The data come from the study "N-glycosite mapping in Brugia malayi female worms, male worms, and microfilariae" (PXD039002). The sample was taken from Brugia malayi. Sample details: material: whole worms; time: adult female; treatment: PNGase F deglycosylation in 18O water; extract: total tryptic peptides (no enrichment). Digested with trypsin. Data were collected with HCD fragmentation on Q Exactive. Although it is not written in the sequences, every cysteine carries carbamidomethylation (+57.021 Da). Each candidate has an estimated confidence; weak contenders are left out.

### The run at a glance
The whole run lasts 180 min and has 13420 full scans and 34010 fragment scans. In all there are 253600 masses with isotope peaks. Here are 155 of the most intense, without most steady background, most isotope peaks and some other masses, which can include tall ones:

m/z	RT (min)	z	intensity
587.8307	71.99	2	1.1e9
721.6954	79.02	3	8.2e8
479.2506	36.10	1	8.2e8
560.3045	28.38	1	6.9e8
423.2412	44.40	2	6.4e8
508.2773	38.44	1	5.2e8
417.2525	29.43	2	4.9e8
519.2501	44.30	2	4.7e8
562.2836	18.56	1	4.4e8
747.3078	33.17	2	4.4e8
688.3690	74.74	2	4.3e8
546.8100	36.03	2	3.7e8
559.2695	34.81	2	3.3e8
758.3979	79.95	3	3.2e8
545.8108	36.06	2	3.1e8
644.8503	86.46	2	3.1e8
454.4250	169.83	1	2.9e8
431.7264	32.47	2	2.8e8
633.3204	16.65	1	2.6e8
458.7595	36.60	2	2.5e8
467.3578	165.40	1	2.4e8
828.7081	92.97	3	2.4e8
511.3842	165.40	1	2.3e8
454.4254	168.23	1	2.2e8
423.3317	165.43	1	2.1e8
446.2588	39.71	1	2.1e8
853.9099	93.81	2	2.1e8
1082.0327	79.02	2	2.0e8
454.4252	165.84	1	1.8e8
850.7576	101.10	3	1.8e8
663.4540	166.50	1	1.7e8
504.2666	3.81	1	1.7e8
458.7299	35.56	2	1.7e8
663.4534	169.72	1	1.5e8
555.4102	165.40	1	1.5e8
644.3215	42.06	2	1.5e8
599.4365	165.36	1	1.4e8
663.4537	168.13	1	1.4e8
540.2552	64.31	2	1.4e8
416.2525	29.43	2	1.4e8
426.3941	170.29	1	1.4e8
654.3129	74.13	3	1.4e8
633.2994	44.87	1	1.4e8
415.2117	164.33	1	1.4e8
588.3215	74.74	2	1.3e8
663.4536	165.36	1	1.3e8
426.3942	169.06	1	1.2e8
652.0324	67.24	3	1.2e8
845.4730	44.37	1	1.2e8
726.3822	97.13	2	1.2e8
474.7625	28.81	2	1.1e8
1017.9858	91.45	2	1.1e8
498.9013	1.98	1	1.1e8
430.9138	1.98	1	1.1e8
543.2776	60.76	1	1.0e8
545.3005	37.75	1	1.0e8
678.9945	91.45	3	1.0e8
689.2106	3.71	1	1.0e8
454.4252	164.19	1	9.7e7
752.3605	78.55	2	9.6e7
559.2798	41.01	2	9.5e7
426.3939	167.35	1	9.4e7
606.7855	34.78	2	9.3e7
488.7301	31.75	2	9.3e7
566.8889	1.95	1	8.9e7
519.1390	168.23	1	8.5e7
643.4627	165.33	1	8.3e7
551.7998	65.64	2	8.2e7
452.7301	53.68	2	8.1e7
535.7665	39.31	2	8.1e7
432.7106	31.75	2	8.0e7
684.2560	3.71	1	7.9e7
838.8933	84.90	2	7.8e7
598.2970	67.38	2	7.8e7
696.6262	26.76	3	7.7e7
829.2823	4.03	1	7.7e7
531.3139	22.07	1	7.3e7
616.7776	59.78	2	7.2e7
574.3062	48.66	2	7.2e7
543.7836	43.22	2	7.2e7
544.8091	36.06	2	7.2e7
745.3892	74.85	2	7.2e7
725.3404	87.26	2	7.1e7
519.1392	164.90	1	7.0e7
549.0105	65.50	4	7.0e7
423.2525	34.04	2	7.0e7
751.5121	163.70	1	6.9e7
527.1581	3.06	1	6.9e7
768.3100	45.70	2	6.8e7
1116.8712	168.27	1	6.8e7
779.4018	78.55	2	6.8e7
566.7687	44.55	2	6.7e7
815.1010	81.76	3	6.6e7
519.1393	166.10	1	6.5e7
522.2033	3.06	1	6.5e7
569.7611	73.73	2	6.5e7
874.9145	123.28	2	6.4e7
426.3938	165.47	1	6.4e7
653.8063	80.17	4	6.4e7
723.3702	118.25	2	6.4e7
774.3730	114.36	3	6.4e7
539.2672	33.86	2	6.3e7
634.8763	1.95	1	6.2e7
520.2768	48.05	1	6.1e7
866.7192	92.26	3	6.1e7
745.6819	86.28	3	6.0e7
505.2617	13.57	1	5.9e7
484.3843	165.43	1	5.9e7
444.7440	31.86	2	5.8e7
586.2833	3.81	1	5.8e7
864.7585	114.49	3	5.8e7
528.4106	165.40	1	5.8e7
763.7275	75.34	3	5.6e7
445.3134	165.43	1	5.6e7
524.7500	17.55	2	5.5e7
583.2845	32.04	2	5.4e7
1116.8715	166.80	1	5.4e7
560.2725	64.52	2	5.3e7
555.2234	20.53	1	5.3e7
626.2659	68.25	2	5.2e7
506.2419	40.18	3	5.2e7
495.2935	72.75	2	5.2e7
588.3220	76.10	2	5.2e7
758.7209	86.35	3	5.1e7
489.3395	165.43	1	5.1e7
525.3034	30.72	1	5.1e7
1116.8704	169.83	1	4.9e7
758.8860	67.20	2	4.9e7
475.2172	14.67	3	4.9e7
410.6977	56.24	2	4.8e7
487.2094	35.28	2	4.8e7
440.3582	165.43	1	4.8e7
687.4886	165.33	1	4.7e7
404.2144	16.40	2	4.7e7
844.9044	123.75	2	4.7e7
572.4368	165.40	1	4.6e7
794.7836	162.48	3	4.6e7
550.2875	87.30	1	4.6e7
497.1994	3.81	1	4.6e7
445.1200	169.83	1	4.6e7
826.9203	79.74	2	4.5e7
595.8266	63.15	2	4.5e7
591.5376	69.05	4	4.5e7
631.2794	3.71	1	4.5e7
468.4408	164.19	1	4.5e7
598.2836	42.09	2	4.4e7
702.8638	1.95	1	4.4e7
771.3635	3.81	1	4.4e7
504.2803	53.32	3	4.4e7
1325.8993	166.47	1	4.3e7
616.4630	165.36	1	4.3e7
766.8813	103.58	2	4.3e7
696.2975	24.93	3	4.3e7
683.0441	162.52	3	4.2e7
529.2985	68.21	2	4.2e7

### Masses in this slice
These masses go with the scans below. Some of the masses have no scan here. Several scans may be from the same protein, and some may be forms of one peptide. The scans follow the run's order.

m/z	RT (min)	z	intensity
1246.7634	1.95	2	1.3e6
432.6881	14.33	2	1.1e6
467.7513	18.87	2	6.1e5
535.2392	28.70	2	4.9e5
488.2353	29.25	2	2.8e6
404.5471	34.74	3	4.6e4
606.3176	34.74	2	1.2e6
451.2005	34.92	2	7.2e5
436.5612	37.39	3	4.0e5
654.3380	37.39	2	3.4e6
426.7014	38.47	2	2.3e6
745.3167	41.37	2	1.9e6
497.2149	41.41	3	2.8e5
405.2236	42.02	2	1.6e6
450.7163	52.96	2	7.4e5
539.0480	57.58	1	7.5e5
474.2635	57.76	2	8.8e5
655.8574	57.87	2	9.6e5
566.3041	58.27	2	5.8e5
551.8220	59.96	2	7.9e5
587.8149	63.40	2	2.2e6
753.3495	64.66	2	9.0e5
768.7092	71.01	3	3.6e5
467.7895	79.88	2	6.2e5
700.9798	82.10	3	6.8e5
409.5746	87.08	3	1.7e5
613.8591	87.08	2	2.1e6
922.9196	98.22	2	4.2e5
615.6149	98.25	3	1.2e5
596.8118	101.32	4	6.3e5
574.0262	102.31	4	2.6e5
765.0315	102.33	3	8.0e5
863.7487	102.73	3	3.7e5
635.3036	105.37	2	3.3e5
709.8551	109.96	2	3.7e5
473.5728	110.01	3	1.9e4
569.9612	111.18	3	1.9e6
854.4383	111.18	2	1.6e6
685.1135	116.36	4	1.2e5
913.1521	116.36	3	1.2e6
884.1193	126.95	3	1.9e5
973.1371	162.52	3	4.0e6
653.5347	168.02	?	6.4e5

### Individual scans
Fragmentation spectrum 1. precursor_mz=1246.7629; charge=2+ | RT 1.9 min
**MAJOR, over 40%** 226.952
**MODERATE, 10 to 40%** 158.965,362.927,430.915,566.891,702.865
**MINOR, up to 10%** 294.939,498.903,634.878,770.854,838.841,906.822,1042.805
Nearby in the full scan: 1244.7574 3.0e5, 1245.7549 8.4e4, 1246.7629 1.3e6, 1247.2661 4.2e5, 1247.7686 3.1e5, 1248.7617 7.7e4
Peptide candidates: no peptide assigned

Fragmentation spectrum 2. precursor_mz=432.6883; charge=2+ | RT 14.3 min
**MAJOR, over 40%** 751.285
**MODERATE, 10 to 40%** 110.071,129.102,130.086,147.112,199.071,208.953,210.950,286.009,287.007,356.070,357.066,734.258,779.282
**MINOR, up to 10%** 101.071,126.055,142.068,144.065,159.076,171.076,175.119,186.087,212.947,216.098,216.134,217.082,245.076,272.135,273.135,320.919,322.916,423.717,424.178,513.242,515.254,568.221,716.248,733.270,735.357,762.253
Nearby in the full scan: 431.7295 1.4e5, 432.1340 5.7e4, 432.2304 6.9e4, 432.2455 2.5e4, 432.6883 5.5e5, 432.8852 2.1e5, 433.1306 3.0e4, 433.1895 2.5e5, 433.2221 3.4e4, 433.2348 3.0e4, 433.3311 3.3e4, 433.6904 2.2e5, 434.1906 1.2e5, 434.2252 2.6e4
Peptide candidates: not identified

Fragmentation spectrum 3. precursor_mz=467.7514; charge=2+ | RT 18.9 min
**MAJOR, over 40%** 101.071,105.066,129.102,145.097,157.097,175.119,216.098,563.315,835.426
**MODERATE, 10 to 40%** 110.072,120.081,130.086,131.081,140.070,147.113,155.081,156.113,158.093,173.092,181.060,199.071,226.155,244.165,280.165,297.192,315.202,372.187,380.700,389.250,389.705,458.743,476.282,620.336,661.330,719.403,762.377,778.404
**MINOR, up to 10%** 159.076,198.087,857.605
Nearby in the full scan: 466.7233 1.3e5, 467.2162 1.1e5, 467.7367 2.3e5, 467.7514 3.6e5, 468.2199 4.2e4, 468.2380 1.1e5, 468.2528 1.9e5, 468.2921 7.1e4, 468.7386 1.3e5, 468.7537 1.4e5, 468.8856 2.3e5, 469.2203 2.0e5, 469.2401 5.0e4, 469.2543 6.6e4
Peptide candidates:
1. VGSQSSTLR [very high, 99%]
Fragment ions:
* 175.119 = y1
* 835.426 = y8
* 216.098 = internal SQ
* 563.315 = y5
* 101.071 = Q immonium
* 129.102 = a2
* 157.097 = b2
* 778.404 = y7
* 476.282 = y4
* 158.093 = y1-NH3
* 389.250 = y3
* 389.705 = y7(2+)
* 372.187 = b4
* 380.700 = y7-H2O(2+)
* 458.743 = precursor-H2O(2+)
* 198.087 = internal SQ-H2O

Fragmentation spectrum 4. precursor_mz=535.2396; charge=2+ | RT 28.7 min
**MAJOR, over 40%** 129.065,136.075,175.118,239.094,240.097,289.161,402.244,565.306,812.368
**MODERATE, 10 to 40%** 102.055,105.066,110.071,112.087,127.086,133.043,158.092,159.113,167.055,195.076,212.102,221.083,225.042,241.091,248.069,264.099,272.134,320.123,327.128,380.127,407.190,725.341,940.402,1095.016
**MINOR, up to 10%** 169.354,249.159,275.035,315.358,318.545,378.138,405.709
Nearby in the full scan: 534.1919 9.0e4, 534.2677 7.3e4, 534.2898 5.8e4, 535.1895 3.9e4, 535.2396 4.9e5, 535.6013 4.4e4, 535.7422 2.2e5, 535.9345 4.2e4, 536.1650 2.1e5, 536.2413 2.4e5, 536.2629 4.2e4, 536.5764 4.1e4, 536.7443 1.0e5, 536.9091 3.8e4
Peptide candidates:
1. EQSCYLNR [very high, 99%]
Fragment ions:
* 289.161 = y2
* 240.097 = b2-H2O
* 812.368 = y6
* 565.306 = y4
* 136.075 = Y immonium
* 402.244 = y3
* 175.118 = y1
* 272.134 = y2-NH3
* 725.341 = y5
* 133.043 = C(cam) immonium
* 327.128 = b3-H2O
* 102.055 = a1
* 248.069 = internal SC
* 158.092 = y1-NH3
* 112.087 = R-NH3 immonium

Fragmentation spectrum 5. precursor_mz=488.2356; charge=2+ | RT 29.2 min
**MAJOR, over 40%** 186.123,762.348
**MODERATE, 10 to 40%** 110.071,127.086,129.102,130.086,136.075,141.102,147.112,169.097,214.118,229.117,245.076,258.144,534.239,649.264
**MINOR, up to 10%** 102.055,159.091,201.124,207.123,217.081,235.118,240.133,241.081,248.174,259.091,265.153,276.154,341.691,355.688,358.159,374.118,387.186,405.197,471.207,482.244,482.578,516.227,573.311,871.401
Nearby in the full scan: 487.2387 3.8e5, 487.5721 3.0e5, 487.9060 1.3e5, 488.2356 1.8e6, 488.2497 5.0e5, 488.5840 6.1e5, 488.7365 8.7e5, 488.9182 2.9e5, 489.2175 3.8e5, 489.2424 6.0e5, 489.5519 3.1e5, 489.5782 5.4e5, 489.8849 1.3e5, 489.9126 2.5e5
Peptide candidates:
1. NVIDEEEK [very high, 99%]
Fragment ions:
* 186.123 = a2
* 762.348 = y6
* 214.118 = b2
* 129.102 = y1-H2O
* 649.264 = y5
* 258.144 = y2-H2O
* 147.112 = y1
* 130.086 = y1-NH3
* 245.076 = internal DE
* 534.239 = y4
* 229.117 = internal ID
* 276.154 = y2
* 387.186 = y3-H2O
* 217.081 = internal DE-CO
* 374.118 = internal DEE
* 259.091 = internal EE
* 241.081 = internal EE-H2O
* 201.124 = internal ID-CO
* 405.197 = y3
* 516.227 = y4-H2O
* 102.055 = E immonium
* 358.159 = internal IDE

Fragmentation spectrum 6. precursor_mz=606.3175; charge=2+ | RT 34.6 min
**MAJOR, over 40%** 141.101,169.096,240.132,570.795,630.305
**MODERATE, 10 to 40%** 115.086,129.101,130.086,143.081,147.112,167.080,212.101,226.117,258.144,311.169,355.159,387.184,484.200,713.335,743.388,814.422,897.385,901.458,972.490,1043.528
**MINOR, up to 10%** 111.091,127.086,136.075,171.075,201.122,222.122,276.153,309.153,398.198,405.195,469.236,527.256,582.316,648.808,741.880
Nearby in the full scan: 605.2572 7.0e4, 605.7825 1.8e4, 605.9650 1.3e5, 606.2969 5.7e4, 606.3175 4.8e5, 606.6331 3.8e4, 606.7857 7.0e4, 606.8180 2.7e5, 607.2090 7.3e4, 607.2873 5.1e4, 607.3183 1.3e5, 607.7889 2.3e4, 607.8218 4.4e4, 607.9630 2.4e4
Peptide candidates:
1. APAASALPQEEK [very high, 99%]
Fragment ions:
* 630.305 = y5
* 169.096 = b2
* 141.101 = a2
* 240.132 = b3
* 570.795 = y11(2+)
* 901.458 = y8
* 226.117 = internal PQ
* 129.101 = y1-H2O
* 972.490 = y9
* 1043.528 = y10
* 387.184 = y3-H2O
* 355.159 = internal PQE
* 143.081 = internal AA
* 484.200 = internal PQEE
* 311.169 = b4
* 130.086 = y1-NH3
* 743.388 = y6
* 115.086 = internal AA-CO
* 258.144 = y2-H2O
* 147.112 = y1
* 814.422 = y7
* 222.122 = b3-H2O
* 405.195 = y3
* 398.198 = b5
* 469.236 = b6
* 276.153 = y2
* 582.316 = b7

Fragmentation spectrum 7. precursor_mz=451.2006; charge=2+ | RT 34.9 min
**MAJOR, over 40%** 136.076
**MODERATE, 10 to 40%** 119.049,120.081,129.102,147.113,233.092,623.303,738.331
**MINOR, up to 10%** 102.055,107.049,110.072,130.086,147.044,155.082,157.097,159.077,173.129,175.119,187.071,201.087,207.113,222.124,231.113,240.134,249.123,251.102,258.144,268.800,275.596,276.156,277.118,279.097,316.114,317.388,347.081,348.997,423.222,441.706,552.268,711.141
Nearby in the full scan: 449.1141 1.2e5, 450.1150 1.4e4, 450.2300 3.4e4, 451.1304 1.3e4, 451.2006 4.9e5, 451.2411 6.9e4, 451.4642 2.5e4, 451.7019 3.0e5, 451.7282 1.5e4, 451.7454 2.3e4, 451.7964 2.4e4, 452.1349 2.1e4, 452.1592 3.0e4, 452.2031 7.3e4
Peptide candidates:
1. YDAEFEK [very high, 99%]
Fragment ions:
* 136.076 = Y immonium
* 129.102 = y1-H2O
* 738.331 = y6
* 120.081 = F immonium
* 623.303 = y5
* 147.113 = y1
* 279.097 = b2
* 423.222 = y3
* 258.144 = y2-H2O
* 187.071 = internal DA
* 159.077 = internal DA-CO
* 130.086 = y1-NH3
* 102.055 = E immonium
* 251.102 = a2
* 276.156 = y2
* 201.087 = internal AE
* 316.114 = internal DAE
* 249.123 = internal EF-CO
* 277.118 = internal EF
* 552.268 = y4

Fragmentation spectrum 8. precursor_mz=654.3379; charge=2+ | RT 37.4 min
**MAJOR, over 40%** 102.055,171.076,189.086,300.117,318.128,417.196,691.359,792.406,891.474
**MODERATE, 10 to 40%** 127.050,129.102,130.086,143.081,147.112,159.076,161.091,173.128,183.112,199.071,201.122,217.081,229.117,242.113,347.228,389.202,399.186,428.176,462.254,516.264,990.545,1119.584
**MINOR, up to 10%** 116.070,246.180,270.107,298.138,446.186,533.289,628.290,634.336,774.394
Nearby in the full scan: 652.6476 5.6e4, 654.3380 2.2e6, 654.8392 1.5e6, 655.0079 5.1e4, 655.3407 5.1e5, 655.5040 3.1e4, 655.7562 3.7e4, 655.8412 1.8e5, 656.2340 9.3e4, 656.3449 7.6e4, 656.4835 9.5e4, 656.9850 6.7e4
Peptide candidates:
1. TSEVVTGTADTVK [very high, 99%]
Fragment ions:
* 792.406 = y8
* 891.474 = y9
* 171.076 = b2-H2O
* 300.117 = b3-H2O
* 318.128 = b3
* 189.086 = b2
* 691.359 = y7
* 417.196 = b4
* 102.055 = E immonium
* 201.122 = internal VT
* 217.081 = internal SE
* 161.091 = a2
* 990.545 = y10
* 183.112 = internal VT-H2O
* 147.112 = y1
* 347.228 = y3
* 229.117 = internal EV
* 399.186 = b4-H2O
* 516.264 = b5
* 1119.584 = y11
* 199.071 = internal SE-H2O
* 389.202 = a4
* 130.086 = y1-NH3
* 462.254 = y4
* 173.128 = internal VT-CO
* 129.102 = y1-H2O
* 159.076 = internal TG
* 634.336 = y6
* 533.289 = y5
* 774.394 = y8-H2O
* 246.180 = y2

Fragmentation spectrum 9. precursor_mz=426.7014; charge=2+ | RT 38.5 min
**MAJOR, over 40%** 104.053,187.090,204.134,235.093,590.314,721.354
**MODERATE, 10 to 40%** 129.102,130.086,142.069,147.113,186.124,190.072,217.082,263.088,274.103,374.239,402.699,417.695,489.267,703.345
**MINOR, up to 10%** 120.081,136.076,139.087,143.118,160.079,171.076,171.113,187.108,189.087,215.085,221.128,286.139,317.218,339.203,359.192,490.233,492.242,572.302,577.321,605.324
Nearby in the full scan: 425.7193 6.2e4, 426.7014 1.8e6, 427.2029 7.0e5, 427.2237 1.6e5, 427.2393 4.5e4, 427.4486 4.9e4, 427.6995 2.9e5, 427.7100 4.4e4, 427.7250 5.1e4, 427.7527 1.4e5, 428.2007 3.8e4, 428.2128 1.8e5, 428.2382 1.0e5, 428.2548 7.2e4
Peptide candidates:
1. MMTSTPGK [high, 90%]
Fragment ions:
* 104.053 = M immonium
* 590.314 = y6
* 235.093 = a2
* 204.134 = y2
* 721.354 = y7
* 129.102 = y1-H2O
* 489.267 = y5
* 186.124 = y2-H2O
* 147.113 = y1
* 263.088 = b2
* 703.345 = y7-H2O
* 130.086 = y1-NH3
* 417.695 = precursor-H2O(2+)
* 171.076 = internal TS-H2O
* 572.302 = y6-H2O
* 189.087 = internal TS
* 187.108 = y2-NH3
* 286.139 = internal STP

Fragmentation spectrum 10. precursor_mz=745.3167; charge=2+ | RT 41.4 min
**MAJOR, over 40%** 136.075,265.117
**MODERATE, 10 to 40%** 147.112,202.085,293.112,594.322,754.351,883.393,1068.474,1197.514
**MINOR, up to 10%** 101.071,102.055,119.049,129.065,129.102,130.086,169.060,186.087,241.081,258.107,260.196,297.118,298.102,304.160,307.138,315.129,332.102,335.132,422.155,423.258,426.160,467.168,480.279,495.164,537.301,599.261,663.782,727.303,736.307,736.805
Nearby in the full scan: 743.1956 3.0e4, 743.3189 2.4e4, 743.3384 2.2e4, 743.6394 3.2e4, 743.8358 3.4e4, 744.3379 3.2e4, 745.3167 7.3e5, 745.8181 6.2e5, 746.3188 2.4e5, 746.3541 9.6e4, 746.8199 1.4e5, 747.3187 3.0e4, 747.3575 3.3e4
Peptide candidates:
1. YEEGQECGGGYLK [very high, 99%]
Fragment ions:
* 136.075 = Y immonium
* 265.117 = a2
* 293.112 = b2
* 1197.514 = y11
* 883.393 = y8
* 147.112 = y1
* 1068.474 = y10
* 754.351 = y7
* 594.322 = y6
* 130.086 = y1-NH3
* 260.196 = y2
* 102.055 = E immonium
* 186.087 = internal GQ
* 129.102 = y1-H2O
* 297.118 = internal EGQ-H2O
* 315.129 = internal EGQ
* 422.155 = b3
* 736.805 = precursor-NH3(2+)
* 423.258 = y3
* 480.279 = y4
* 736.307 = precursor-H2O(2+)
* 101.071 = Q immonium
* 599.261 = y11(2+)
* 332.102 = internal CGGG
* 537.301 = y5
* 335.132 = internal GGGY
* 663.782 = y12(2+)
* 258.107 = internal QE

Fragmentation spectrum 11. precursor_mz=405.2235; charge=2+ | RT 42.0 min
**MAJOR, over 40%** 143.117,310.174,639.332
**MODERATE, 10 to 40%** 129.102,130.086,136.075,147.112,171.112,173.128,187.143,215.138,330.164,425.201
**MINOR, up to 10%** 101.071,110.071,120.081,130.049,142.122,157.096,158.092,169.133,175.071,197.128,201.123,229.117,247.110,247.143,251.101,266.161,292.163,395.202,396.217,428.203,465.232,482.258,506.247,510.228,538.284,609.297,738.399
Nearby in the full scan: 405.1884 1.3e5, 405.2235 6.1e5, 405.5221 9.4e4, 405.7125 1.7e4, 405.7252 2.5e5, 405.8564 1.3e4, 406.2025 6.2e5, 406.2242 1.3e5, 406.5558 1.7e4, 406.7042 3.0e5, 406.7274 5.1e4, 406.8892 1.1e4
Peptide candidates:
1. AVTLDYK [very high, 99%]
Fragment ions:
* 143.117 = a2
* 639.332 = y5
* 310.174 = y2
* 187.143 = internal TL-CO
* 129.102 = y1-H2O
* 147.112 = y1
* 171.112 = b2
* 330.164 = internal TLD
* 136.075 = Y immonium
* 425.201 = y3
* 130.086 = y1-NH3
* 173.128 = internal VT-CO
* 215.138 = internal TL
* 538.284 = y4
* 201.123 = internal VT
* 396.217 = precursor-H2O(2+)
* 292.163 = y2-H2O
* 482.258 = b5-H2O
* 197.128 = internal TL-H2O
* 229.117 = internal LD
* 738.399 = y6

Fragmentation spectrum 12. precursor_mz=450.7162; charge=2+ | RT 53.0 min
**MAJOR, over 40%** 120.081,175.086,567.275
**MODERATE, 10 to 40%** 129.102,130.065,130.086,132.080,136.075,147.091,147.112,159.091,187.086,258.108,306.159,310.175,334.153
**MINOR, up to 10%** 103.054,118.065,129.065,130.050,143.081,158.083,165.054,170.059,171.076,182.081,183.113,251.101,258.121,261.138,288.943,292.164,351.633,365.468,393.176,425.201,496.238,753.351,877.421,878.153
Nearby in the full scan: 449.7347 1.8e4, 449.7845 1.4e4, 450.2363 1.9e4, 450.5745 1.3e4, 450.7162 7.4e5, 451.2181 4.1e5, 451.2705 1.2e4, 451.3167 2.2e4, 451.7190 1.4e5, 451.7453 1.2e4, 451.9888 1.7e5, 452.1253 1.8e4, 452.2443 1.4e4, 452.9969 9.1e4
Peptide candidates:
1. FWAADYK [very high, 99%]
Fragment ions:
* 120.081 = F immonium
* 567.275 = y5
* 310.175 = y2
* 136.075 = Y immonium
* 306.159 = a2
* 159.091 = W immonium
* 147.112 = y1
* 334.153 = b2
* 258.108 = internal AAD
* 129.102 = y1-H2O
* 130.086 = y1-NH3
* 143.081 = internal AA
* 753.351 = y6
* 496.238 = y4
* 425.201 = y3
* 258.121 = internal WA
* 292.164 = y2-H2O

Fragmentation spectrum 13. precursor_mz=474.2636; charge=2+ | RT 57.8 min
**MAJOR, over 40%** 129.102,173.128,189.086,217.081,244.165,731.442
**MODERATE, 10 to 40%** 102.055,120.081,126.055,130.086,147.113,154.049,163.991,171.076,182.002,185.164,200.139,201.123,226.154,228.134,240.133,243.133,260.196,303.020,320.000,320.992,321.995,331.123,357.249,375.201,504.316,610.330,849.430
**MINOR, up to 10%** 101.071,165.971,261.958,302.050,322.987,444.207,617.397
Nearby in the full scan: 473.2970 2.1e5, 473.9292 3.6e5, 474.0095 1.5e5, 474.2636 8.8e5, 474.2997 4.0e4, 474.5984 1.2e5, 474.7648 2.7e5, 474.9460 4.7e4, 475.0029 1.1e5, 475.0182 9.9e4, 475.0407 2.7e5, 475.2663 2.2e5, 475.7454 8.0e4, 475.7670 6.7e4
Peptide candidates:
1. SENIFLPK [very high, 99%]
Fragment ions:
* 129.102 = y1-H2O
* 244.165 = y2
* 189.086 = a2
* 217.081 = b2
* 731.442 = y6
* 120.081 = F immonium
* 147.113 = y1
* 226.154 = y2-H2O
* 375.201 = internal NIF
* 504.316 = y4
* 130.086 = y1-NH3
* 331.123 = b3
* 357.249 = y3
* 102.055 = E immonium
* 444.207 = b4
* 617.397 = y5

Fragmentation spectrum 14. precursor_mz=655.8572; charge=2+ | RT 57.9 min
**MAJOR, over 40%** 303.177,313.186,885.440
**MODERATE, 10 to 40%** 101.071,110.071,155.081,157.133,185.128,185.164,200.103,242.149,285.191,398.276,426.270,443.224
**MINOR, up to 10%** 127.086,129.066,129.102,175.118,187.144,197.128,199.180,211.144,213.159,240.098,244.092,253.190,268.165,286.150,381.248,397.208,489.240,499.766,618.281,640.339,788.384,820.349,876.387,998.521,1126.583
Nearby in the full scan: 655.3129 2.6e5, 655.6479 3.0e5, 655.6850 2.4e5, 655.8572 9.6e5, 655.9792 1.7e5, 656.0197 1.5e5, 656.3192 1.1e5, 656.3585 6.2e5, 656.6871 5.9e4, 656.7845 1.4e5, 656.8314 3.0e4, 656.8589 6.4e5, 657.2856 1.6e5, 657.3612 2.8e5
Peptide candidates:
1. IAGALPGIEADQR [very high, 99%]
Fragment ions:
* 885.440 = y8
* 303.177 = y2
* 313.186 = b4
* 242.149 = b3
* 285.191 = a4
* 185.128 = b2
* 200.103 = internal AGA
* 155.081 = internal PG
* 157.133 = a2
* 443.224 = y8(2+)
* 398.276 = a5
* 426.270 = b5
* 101.071 = Q immonium
* 268.165 = internal LPG
* 788.384 = y7
* 244.092 = internal DQ
* 998.521 = y9
* 129.066 = internal AG
* 175.118 = y1
* 381.248 = internal LPGI
* 618.281 = y5
* 489.240 = y4
* 286.150 = y2-NH3
* 397.208 = internal PGIE
* 211.144 = internal LP
* 127.086 = internal PG-CO
* 1126.583 = y11
* 499.766 = y9(2+)

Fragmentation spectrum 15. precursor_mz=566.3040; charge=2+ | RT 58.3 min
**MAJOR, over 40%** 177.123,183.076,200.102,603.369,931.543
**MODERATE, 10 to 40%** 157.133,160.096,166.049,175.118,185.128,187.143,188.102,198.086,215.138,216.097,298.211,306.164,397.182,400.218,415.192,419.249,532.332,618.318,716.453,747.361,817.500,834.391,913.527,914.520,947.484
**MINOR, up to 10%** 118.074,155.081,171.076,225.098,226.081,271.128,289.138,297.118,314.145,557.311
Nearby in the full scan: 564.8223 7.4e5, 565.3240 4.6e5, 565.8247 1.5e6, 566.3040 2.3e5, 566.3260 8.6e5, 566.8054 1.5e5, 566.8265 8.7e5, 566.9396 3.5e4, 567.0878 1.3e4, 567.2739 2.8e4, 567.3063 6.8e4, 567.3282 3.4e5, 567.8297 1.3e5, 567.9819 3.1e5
Peptide candidates:
1. LALSEELSGGR [high, 90%]
Fragment ions:
* 185.128 = b2
* 834.391 = y8
* 157.133 = a2
* 175.118 = y1
* 947.484 = y9
* 618.318 = y6
* 298.211 = b3
* 747.361 = y7

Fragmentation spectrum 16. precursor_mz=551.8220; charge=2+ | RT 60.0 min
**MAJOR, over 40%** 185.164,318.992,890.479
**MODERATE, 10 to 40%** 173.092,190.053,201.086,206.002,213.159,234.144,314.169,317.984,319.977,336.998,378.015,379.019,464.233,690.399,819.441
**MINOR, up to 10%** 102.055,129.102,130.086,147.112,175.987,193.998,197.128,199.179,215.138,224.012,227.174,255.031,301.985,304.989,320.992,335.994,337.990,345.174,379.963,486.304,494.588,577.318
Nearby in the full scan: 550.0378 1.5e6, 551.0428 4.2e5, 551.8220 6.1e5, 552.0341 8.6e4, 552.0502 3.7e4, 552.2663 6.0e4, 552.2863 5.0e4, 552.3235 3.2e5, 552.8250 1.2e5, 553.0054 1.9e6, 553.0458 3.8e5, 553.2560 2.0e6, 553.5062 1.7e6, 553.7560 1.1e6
Peptide candidates:
1. VIAELITESK [very high, 99%]
Fragment ions:
* 185.164 = a2
* 890.479 = y8
* 213.159 = b2
* 234.144 = y2
* 201.086 = internal AE
* 314.169 = internal IAE
* 464.233 = y4
* 690.399 = y6
* 819.441 = y7
* 173.092 = internal AE-CO
* 129.102 = y1-H2O
* 345.174 = y3-H2O
* 197.128 = internal IT-H2O
* 147.112 = y1
* 199.179 = internal LI-CO
* 577.318 = y5
* 102.055 = E immonium
* 227.174 = internal LI
* 130.086 = y1-NH3
* 215.138 = internal IT

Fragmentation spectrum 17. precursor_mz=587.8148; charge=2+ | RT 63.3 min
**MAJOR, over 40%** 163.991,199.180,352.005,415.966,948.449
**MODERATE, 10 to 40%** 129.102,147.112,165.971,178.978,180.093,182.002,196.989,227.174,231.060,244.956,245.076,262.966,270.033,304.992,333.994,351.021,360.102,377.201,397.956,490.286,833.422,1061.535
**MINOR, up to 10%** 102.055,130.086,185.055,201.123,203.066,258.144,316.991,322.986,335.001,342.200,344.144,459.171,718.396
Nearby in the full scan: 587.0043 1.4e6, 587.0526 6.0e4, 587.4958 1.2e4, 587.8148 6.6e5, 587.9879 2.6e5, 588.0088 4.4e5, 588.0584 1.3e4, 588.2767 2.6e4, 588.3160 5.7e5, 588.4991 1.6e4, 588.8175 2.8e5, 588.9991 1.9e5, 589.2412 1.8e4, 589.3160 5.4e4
Peptide candidates:
1. LLDDEVLTEK [very high, 99%]
Fragment ions:
* 199.180 = a2
* 948.449 = y8
* 227.174 = b2
* 360.102 = internal DDE
* 377.201 = y3
* 490.286 = y4
* 147.112 = y1
* 1061.535 = y9
* 129.102 = y1-H2O
* 833.422 = y7
* 344.144 = internal LDD
* 459.171 = internal DDEV
* 258.144 = y2-H2O
* 130.086 = y1-NH3
* 102.055 = E immonium
* 342.200 = b3
* 718.396 = y6

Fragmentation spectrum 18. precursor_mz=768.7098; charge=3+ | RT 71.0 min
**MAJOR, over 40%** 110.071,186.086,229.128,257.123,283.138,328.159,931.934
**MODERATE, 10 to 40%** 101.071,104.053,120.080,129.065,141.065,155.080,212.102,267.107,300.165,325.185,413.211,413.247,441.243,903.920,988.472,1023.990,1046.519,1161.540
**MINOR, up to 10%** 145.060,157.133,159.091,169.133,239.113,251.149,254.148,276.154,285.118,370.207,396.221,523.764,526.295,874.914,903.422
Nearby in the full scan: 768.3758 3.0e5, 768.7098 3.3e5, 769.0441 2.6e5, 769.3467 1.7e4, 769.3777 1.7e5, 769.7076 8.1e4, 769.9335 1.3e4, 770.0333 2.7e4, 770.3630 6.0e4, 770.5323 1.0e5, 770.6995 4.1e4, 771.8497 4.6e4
Peptide candidates:
1. AGGAALGGSGQMAIDTGSFQLHEK isolated at M+1 [very high, 99%]
Fragment ions:
* 186.086 = b3
* 931.934 = y18(2+)
* 257.123 = b4
* 328.159 = b5
* 229.128 = a4
* 110.071 = H immonium
* 129.065 = b2
* 120.080 = F immonium
* 101.071 = a2
* 300.165 = a5
* 413.211 = y3
* 988.472 = y19(2+)
* 267.107 = internal HE
* 1161.540 = y10
* 413.247 = a6
* 1023.990 = y20(2+)
* 441.243 = b6
* 1046.519 = y9
* 903.920 = y17(2+) isotope
* 104.053 = M immonium
* 903.422 = y17(2+)
* 145.060 = internal GS
* 874.914 = y16(2+)
* 523.764 = y9(2+)
* 251.149 = internal LH
* 276.154 = y2
* 526.295 = y4
* 239.113 = b4-H2O

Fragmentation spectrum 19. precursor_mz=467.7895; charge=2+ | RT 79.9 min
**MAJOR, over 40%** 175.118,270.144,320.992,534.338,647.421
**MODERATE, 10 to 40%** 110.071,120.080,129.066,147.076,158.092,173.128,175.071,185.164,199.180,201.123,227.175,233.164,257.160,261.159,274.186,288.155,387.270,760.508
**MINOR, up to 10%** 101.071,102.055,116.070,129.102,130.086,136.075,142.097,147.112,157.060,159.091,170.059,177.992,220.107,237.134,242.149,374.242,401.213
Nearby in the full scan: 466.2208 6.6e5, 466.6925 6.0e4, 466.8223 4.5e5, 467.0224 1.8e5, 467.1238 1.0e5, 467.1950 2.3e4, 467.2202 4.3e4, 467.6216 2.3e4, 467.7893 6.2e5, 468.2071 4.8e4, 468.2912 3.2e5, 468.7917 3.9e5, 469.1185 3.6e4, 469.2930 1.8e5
Peptide candidates:
1. SSILFIVR [very high, 98%]
Fragment ions:
* 647.421 = y5
* 534.338 = y4
* 270.144 = b3-H2O
* 175.118 = y1
* 233.164 = internal LF-CO
* 261.159 = internal LF
* 120.080 = F immonium
* 173.128 = internal SI-CO
* 387.270 = y3
* 760.508 = y6
* 147.076 = a2
* 288.155 = b3
* 199.180 = internal IL-CO
* 257.160 = y2-NH3
* 175.071 = b2
* 201.123 = internal SI
* 227.175 = internal IL
* 158.092 = y1-NH3
* 274.186 = y2
* 374.242 = internal ILF
* 157.060 = b2-H2O

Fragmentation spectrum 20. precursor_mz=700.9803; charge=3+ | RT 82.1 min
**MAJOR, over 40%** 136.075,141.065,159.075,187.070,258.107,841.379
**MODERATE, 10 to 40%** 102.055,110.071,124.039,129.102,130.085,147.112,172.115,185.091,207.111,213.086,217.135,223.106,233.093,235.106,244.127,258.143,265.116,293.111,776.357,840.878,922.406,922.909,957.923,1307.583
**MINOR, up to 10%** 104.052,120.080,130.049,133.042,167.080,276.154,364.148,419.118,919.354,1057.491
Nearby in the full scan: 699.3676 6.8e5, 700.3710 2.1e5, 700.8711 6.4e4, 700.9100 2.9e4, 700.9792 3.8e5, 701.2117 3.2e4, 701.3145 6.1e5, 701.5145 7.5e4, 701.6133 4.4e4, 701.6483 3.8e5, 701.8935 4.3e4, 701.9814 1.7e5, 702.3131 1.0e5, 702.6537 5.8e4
Peptide candidates:
1. GEAYEMLSYCEEHLIEK [very high, 99%]
Fragment ions:
* 187.070 = b2
* 136.075 = Y immonium
* 159.075 = a2
* 258.107 = b3
* 841.379 = y13(2+) isotope
* 207.111 = internal AY-CO
* 957.923 = y15(2+)
* 110.071 = H immonium
* 293.111 = internal YE
* 840.878 = y13(2+)
* 102.055 = E immonium
* 776.357 = y12(2+)
* 235.106 = internal AY
* 258.143 = y2-H2O
* 265.116 = internal YE-CO
* 147.112 = y1
* 129.102 = y1-H2O
* 922.406 = y14(2+)
* 130.085 = y1-NH3
* 1307.583 = y10
* 104.052 = M immonium
* 364.148 = internal EAY
* 133.042 = C(cam) immonium
* 1057.491 = y8
* 276.154 = y2
* 419.118 = internal CEE

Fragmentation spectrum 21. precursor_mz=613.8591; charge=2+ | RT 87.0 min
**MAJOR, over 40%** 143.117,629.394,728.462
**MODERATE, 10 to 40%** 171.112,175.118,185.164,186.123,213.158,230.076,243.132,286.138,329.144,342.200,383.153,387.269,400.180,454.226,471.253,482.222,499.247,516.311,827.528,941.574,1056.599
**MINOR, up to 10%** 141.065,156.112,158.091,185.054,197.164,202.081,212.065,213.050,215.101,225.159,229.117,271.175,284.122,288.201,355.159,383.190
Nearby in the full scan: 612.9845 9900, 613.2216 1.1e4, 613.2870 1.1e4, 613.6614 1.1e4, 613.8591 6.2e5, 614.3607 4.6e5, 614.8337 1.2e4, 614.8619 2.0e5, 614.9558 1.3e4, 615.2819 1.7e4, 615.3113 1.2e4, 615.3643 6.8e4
Peptide candidates:
1. AVDNVVLEVIR [very high, 99%]
Fragment ions:
* 728.462 = y6
* 143.117 = a2
* 629.394 = y5
* 230.076 = internal DN
* 1056.599 = y9
* 171.112 = b2
* 175.118 = y1
* 329.144 = internal VDN
* 516.311 = y4
* 400.180 = b4
* 499.247 = b5
* 941.574 = y8
* 827.528 = y7
* 387.269 = y3
* 482.222 = b5-NH3
* 243.132 = internal LE
* 213.158 = internal VL
* 286.138 = b3
* 342.200 = internal VLE
* 185.164 = internal VL-CO
* 383.153 = b4-NH3
* 471.253 = a5
* 288.201 = y2
* 271.175 = y2-NH3
* 202.081 = internal DN-CO
* 158.091 = y1-NH3
* 215.101 = internal VD
* 229.117 = internal EV

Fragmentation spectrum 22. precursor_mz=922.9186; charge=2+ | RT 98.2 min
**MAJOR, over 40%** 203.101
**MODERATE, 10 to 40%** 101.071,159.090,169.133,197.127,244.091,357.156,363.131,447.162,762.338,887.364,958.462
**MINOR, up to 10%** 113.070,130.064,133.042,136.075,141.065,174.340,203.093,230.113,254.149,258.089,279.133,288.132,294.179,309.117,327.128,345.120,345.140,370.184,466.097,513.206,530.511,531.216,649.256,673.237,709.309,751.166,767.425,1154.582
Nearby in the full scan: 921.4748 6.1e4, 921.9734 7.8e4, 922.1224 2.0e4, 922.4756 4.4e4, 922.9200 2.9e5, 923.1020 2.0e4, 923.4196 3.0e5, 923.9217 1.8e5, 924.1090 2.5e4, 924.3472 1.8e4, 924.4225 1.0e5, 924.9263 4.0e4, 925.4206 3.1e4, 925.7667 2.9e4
Peptide candidates:
1. DGATWCPVPVIGTQCPS [very high, 99%]
Fragment ions:
* 203.101 = y2
* 169.133 = internal PV-CO
* 197.127 = internal PV
* 363.131 = y3
* 958.462 = y9
* 357.156 = internal CPV
* 887.364 = b8
* 159.090 = W immonium
* 447.162 = internal GTQC
* 101.071 = Q immonium
* 244.091 = b3
* 762.338 = y7
* 133.042 = C(cam) immonium
* 513.206 = b5-H2O
* 673.237 = b6-H2O
* 1154.582 = y11
* 649.256 = y6
* 531.216 = b5
* 258.089 = internal CP
* 327.128 = b4-H2O
* 288.132 = internal TW
* 345.140 = b4
* 230.113 = internal TQ
* 294.179 = internal PVP
* 345.120 = y3-H2O

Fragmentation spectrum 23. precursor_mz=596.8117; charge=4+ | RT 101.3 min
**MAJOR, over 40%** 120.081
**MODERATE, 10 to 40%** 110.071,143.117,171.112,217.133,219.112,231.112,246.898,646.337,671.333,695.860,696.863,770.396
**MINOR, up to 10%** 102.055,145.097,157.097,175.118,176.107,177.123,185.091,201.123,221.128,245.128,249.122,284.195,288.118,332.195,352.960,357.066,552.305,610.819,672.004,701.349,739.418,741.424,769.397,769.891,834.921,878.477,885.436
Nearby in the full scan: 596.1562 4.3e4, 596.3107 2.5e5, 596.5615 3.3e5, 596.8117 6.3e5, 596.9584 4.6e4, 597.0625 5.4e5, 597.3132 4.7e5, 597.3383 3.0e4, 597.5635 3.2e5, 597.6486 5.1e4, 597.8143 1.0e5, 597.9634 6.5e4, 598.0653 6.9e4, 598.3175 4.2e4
Peptide candidates:
1. LGISPFTEFTADINHSLQHVR isolated at M+2 [high, 90%]
Fragment ions:
* 120.081 = F immonium
* 110.071 = H immonium
* 217.133 = internal PF-CO
* 143.117 = a2
* 171.112 = b2
* 671.333 = y17(3+)
* 231.112 = internal FT-H2O
* 695.860 = y12(2+)
* 288.118 = internal TAD
* 175.118 = y1
* 249.122 = internal FT
* 245.128 = internal PF
* 201.123 = internal IS
* 102.055 = E immonium
* 552.305 = y9(2+)
* 221.128 = internal FT-CO
* 157.097 = internal SP-CO
* 284.195 = b3
* 185.091 = internal SP
* 739.418 = y6
* 769.397 = y13(2+)

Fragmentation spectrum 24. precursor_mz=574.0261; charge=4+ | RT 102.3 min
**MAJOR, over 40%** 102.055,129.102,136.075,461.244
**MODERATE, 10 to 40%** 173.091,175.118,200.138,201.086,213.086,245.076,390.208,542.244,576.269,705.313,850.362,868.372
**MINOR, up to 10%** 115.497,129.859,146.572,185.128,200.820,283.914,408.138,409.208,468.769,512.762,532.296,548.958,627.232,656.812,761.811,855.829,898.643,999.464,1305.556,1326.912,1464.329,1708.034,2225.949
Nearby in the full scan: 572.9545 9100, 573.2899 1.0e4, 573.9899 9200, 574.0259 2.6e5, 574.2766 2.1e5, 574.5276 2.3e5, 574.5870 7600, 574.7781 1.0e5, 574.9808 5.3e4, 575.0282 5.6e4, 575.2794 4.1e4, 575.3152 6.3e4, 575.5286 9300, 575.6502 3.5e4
Peptide candidates:
1. AKPDTLDEEIAEIYEDASQR [high, 90%]
Fragment ions:
* 136.075 = Y immonium
* 461.244 = y4
* 102.055 = E immonium
* 576.269 = y5
* 705.313 = y6
* 390.208 = y3
* 868.372 = y7
* 175.118 = y1
* 201.086 = internal AE
* 200.138 = b2
* 213.086 = internal PD
* 850.362 = y7-H2O
* 173.091 = internal AE-CO
* 542.244 = internal PDTLD
* 245.076 = internal DE
* 999.464 = b9
* 656.812 = b12(2+)
* 185.128 = internal IA
* 408.138 = internal YED

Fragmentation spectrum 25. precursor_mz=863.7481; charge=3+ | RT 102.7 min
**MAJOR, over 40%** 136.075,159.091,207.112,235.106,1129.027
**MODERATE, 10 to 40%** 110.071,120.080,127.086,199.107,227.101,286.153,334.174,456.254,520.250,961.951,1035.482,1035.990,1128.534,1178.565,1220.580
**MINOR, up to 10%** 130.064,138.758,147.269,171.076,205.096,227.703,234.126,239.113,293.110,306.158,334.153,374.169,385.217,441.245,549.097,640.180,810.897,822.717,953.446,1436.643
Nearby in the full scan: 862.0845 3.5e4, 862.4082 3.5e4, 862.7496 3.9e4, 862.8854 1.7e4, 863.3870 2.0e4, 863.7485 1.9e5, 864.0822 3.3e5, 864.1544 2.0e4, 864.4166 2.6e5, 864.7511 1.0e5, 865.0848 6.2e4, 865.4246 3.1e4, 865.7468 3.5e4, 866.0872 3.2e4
Peptide candidates:
1. YAVWFGGSTLADTPEFYEVAHTK [high, 90%]
Fragment ions:
* 235.106 = b2
* 136.075 = Y immonium
* 207.112 = a2
* 159.091 = W immonium
* 1129.027 = y20(2+) isotope
* 120.080 = F immonium
* 1035.990 = y19(2+) isotope
* 110.071 = H immonium
* 961.951 = y18(2+)
* 334.174 = b3
* 1220.580 = y10
* 1035.482 = y19(2+)
* 1128.534 = y20(2+)
* 227.101 = internal PE
* 199.107 = internal TP
* 456.254 = y4
* 286.153 = internal VW
* 520.250 = b4
* 205.096 = internal FG
* 1436.643 = y12
* 239.113 = internal HT
* 953.446 = y18-NH3(2+)
* 306.158 = internal WF-CO
* 293.110 = internal YE
* 385.217 = y3
* 810.897 = y14(2+)
* 334.153 = internal WF
* 374.169 = internal PEF

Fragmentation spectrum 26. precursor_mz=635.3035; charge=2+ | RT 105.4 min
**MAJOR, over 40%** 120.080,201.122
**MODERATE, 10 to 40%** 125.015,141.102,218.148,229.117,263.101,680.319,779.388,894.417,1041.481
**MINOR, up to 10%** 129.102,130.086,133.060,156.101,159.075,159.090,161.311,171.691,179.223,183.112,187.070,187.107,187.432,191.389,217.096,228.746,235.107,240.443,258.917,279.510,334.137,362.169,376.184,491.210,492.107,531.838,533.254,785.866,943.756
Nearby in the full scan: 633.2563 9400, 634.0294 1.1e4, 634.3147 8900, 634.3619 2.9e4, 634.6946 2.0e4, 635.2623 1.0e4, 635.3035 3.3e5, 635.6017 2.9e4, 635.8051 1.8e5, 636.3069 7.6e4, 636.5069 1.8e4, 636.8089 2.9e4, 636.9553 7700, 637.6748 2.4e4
Peptide candidates:
1. DIFDVFDAEAK [very high, 99%]
Fragment ions:
* 201.122 = a2
* 120.080 = F immonium
* 1041.481 = y9
* 229.117 = b2
* 680.319 = y6
* 894.417 = y8
* 263.101 = internal FD
* 779.388 = y7
* 218.148 = y2
* 129.102 = y1-H2O
* 533.254 = y5
* 362.169 = internal FDV
* 491.210 = b4
* 376.184 = b3
* 334.137 = internal FDA
* 187.070 = internal DA
* 130.086 = y1-NH3
* 159.075 = internal DA-CO
* 235.107 = internal FD-CO

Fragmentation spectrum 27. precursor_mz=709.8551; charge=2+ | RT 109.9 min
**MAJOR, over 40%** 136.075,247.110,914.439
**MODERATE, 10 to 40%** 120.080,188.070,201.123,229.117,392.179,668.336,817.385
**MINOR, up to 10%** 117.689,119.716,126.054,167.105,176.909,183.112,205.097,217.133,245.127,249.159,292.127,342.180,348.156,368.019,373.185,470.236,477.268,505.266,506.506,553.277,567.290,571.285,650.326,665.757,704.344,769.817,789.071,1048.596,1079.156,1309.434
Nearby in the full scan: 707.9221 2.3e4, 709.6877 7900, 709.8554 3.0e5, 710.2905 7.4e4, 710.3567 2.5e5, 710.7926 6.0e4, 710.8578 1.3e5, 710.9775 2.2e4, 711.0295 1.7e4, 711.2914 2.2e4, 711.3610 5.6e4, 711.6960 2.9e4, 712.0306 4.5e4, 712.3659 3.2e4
Peptide candidates:
1. LDYIPPPFQTPM [very high, 99%]
Fragment ions:
* 136.075 = Y immonium
* 247.110 = y2
* 914.439 = y8
* 392.179 = b3
* 229.117 = b2
* 120.080 = F immonium
* 817.385 = y7
* 201.123 = a2
* 668.336 = internal PPPFQT
* 567.290 = internal PPPFQ
* 571.285 = internal PPFQT
* 470.236 = internal PPFQ
* 217.133 = internal PF-CO
* 373.185 = internal PFQ
* 348.156 = y3
* 477.268 = a4
* 245.127 = internal PF
* 505.266 = b4
* 342.180 = internal PPF

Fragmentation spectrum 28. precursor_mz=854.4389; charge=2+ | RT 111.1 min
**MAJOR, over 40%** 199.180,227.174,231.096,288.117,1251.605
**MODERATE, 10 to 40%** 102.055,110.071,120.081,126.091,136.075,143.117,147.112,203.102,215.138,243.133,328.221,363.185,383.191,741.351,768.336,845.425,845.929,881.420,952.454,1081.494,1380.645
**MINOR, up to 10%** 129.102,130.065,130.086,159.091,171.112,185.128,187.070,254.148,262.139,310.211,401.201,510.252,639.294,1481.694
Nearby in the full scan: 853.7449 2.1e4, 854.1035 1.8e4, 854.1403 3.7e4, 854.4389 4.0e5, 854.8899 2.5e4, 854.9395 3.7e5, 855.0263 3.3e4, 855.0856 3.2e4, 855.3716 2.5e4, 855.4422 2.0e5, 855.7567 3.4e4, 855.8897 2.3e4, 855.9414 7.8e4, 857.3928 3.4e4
Peptide candidates:
1. LLTEGIEALEEFTDK [very high, 99%]
Fragment ions:
* 199.180 = a2
* 227.174 = b2
* 231.096 = internal TE
* 288.117 = internal TEG
* 1251.605 = y11
* 1081.494 = y9
* 881.420 = y7
* 952.454 = y8
* 120.081 = F immonium
* 363.185 = y3
* 143.117 = internal GI-CO
* 768.336 = y6
* 243.133 = internal IE
* 147.112 = y1
* 215.138 = internal LT
* 203.102 = internal TE-CO
* 328.221 = b3
* 845.425 = precursor-H2O(2+)
* 102.055 = E immonium
* 741.351 = y13(2+)
* 1380.645 = y12
* 171.112 = internal GI
* 401.201 = internal LTEG
* 262.139 = y2
* 187.070 = internal EG
* 1481.694 = y13
* 310.211 = b3-H2O
* 129.102 = y1-H2O
* 639.294 = y5
* 185.128 = internal AL
* 510.252 = y4
* 130.086 = y1-NH3

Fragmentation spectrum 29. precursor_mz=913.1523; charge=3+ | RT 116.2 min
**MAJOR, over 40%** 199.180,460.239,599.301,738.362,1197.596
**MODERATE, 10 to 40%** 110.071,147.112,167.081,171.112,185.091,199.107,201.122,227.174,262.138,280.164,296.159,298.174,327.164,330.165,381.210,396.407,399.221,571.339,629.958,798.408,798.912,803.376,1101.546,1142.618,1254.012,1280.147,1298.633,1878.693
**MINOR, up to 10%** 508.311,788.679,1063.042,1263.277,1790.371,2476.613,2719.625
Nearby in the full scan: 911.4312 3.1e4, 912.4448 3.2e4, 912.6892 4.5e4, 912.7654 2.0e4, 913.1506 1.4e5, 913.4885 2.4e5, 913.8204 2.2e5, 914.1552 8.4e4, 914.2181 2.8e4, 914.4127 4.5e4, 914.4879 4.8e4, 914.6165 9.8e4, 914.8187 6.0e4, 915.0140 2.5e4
Peptide candidates:
1. LISGSLITDLEPSITPPTVIDDPTDK [high, 90%]
Fragment ions:
* 599.301 = y11(2+)
* 1197.596 = y11
* 460.239 = y4
* 199.180 = a2
* 1142.618 = b11
* 201.122 = internal IS
* 227.174 = b2
* 167.081 = internal PS-H2O
* 280.164 = internal PSI-H2O
* 147.112 = y1
* 298.174 = internal PSI
* 199.107 = internal TP
* 1298.633 = y12
* 798.912 = y15(2+) isotope
* 399.221 = internal PSIT
* 571.339 = b6
* 262.138 = y2
* 798.408 = y15(2+)
* 803.376 = y7
* 171.112 = internal TP-CO
* 330.165 = internal ITD
* 296.159 = internal TPP
* 185.091 = internal PS
* 508.311 = internal PPTVI

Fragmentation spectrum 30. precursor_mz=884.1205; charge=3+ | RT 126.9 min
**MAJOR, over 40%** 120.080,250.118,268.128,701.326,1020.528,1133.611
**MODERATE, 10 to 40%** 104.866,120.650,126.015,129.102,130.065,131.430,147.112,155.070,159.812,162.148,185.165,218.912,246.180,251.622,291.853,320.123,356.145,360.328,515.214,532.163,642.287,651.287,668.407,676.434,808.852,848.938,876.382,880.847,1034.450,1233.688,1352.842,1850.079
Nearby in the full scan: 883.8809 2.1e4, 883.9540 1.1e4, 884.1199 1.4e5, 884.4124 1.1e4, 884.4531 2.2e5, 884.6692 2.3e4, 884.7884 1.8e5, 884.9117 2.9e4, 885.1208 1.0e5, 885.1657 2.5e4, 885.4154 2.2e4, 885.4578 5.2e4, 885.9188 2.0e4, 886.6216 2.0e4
Peptide candidates:
1. FN[Deamidated]GQWEIGTPSTVVIDNDFGLIVK [high, 85%]
Fragment ions:
* 1020.528 = y9
* 1133.611 = y10
* 120.080 = F immonium
* 246.180 = y2
* 147.112 = y1
* 876.382 = b7
* 676.434 = y6
* 1034.450 = b9
* 320.123 = b3
* 129.102 = y1-H2O

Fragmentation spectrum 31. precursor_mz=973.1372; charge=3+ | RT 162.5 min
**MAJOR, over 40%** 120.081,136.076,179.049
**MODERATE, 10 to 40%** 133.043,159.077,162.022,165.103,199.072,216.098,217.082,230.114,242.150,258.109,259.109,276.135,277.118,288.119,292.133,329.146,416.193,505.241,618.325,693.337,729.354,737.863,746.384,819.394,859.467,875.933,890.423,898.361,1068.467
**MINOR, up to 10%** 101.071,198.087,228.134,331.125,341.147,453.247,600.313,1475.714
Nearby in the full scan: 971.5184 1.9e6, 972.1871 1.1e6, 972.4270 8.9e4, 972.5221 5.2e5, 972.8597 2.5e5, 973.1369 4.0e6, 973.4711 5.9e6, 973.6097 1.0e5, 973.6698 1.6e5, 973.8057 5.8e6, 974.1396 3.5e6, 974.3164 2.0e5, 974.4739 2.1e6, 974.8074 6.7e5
Peptide candidates:
1. FQSAAIGALQEASEAYLVGLFEDTNLC [high, 90%]
Fragment ions:
* 179.049 = y1
* 120.081 = F immonium
* 136.076 = Y immonium
* 276.135 = b2
* 618.325 = b6
* 292.133 = y2
* 242.150 = internal LQ
* 1068.467 = y9
* 230.114 = internal SAA
* 133.043 = C(cam) immonium
* 505.241 = b5
* 216.098 = internal QS
* 217.082 = internal SE
* 199.072 = internal SE-H2O
* 277.118 = internal FE
* 746.384 = b8
* 258.109 = internal QE
* 859.467 = b9
* 288.119 = internal EAS
* 729.354 = b8-NH3
* 416.193 = b4-H2O
* 259.109 = b2-NH3
* 159.077 = internal SA
* 329.146 = internal QEA
* 898.361 = y7
* 228.134 = internal NL
* 198.087 = internal QS-H2O
* 101.071 = Q immonium
* 600.313 = b6-H2O
* 331.125 = internal DTN

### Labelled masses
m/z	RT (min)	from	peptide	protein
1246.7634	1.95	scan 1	unknown	-
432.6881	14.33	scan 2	unknown	-
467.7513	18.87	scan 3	VGSQSSTLR	bma-arx-1
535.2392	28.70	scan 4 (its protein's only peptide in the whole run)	EQSCYLNR	Bm8718 (A0A0J9XMP1) (rests on one peptide)
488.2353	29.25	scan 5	NVIDEEEK	bma-cnx-1
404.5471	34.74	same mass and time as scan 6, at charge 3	APAASALPQEEK	bma-ile-1
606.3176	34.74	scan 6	APAASALPQEEK	bma-ile-1
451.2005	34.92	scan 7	YDAEFEK	bma-ile-1
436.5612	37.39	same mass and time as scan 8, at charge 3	TSEVVTGTADTVK	Bm3342 (A0A1P6BXG4)
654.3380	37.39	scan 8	TSEVVTGTADTVK	Bm3342 (A0A1P6BXG4)
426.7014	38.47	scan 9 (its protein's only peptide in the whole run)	MMTSTPGK	Uncharacterized protein (A8PY69) (rests on one peptide)
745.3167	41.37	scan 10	YEEGQECGGGYLK	bma-cnx-1
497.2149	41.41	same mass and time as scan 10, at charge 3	YEEGQECGGGYLK	bma-cnx-1
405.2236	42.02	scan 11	AVTLDYK	bma-cnx-1
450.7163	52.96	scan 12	FWAADYK	bma-pas-3
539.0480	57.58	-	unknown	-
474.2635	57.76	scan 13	SENIFLPK	bma-ile-1
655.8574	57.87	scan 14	IAGALPGIEADQR	bma-rab-6.1
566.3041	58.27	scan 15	LALSEELSGGR	bma-arx-1
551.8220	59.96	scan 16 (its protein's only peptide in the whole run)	VIAELITESK	Bma-vha-20 (rests on one peptide)
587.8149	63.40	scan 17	LLDDEVLTEK	bma-pas-3
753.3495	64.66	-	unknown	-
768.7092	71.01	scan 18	AGGAALGGSGQMAIDTGSFQLHEK isolated at M+1	bma-ile-1
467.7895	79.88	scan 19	SSILFIVR	bma-cnx-1
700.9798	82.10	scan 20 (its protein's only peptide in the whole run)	GEAYEMLSYCEEHLIEK	bma-imp-2 (rests on one peptide)
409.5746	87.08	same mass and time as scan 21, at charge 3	AVDNVVLEVIR	Bma-rpl-6
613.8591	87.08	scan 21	AVDNVVLEVIR	Bma-rpl-6
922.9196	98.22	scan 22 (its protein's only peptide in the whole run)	DGATWCPVPVIGTQCPS	bma-sup-1 (rests on one peptide)
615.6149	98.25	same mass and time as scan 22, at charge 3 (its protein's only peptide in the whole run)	DGATWCPVPVIGTQCPS	bma-sup-1 (rests on one peptide)
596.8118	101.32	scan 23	LGISPFTEFTADINHSLQHVR isolated at M+2	Bm3342 (A0A1P6BXG4)
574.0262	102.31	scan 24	AKPDTLDEEIAEIYEDASQR	bma-ile-1
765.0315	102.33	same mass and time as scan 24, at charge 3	AKPDTLDEEIAEIYEDASQR	bma-ile-1
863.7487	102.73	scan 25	YAVWFGGSTLADTPEFYEVAHTK	bma-arx-1
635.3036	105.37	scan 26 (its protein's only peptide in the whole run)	DIFDVFDAEAK	Bm10439, isoform a (A0A1I9G3H3) (rests on one peptide)
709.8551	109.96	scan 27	LDYIPPPFQTPM	bma-cnx-1
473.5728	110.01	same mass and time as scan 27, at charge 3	LDYIPPPFQTPM	bma-cnx-1
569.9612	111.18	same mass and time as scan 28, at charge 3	LLTEGIEALEEFTDK	bma-cnx-1
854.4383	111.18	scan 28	LLTEGIEALEEFTDK	bma-cnx-1
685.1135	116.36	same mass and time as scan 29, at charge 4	LISGSLITDLEPSITPPTVIDDPTDK	bma-cnx-1
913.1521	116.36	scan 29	LISGSLITDLEPSITPPTVIDDPTDK	bma-cnx-1
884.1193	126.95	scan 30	FN[Deamidated]GQWEIGTPSTVVIDNDFGLIVK	bma-cnx-1
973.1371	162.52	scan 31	FQSAAIGALQEASEAYLVGLFEDTNLC	Bm4536 (A0A0H5S6P0)
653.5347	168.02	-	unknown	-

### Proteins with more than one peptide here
- Scans 3, 15 and 25: 3 peptides of Actin-related protein 3 (bma-arx-1, A0A0H5S060). These scans cover residues 42-50, 353-363 and 381-403 of its 424 residues.
- Scans 5, 10, 11, 19, 27, 28, 29 and 30: 8 peptides of BMA-CNX-1, isoform a (bma-cnx-1, A0A0H5SQ26). These scans cover residues 45-52, 56-67, 105-128, 159-186, 202-209, 261-286 and 519-525 of its 606 residues.
- Scans 6, 7, 13, 18 and 24: 5 peptides of BMA-ILE-1 (bma-ile-1, A0A0I9N661). These scans cover residues 218-225, 257-268, 271-277, 297-316 and 360-383 of its 505 residues.
- Scans 8 and 23: 2 peptides of Bm3342 (Bm3342, A0A1P6BXG4). These scans cover residues 114-134 and 142-154 of its 217 residues.
- Scans 12 and 17: 2 peptides of Proteasome subunit alpha type (bma-pas-3, A0A0K0JRP3). These scans cover residues 55-64 and 92-98 of its 250 residues.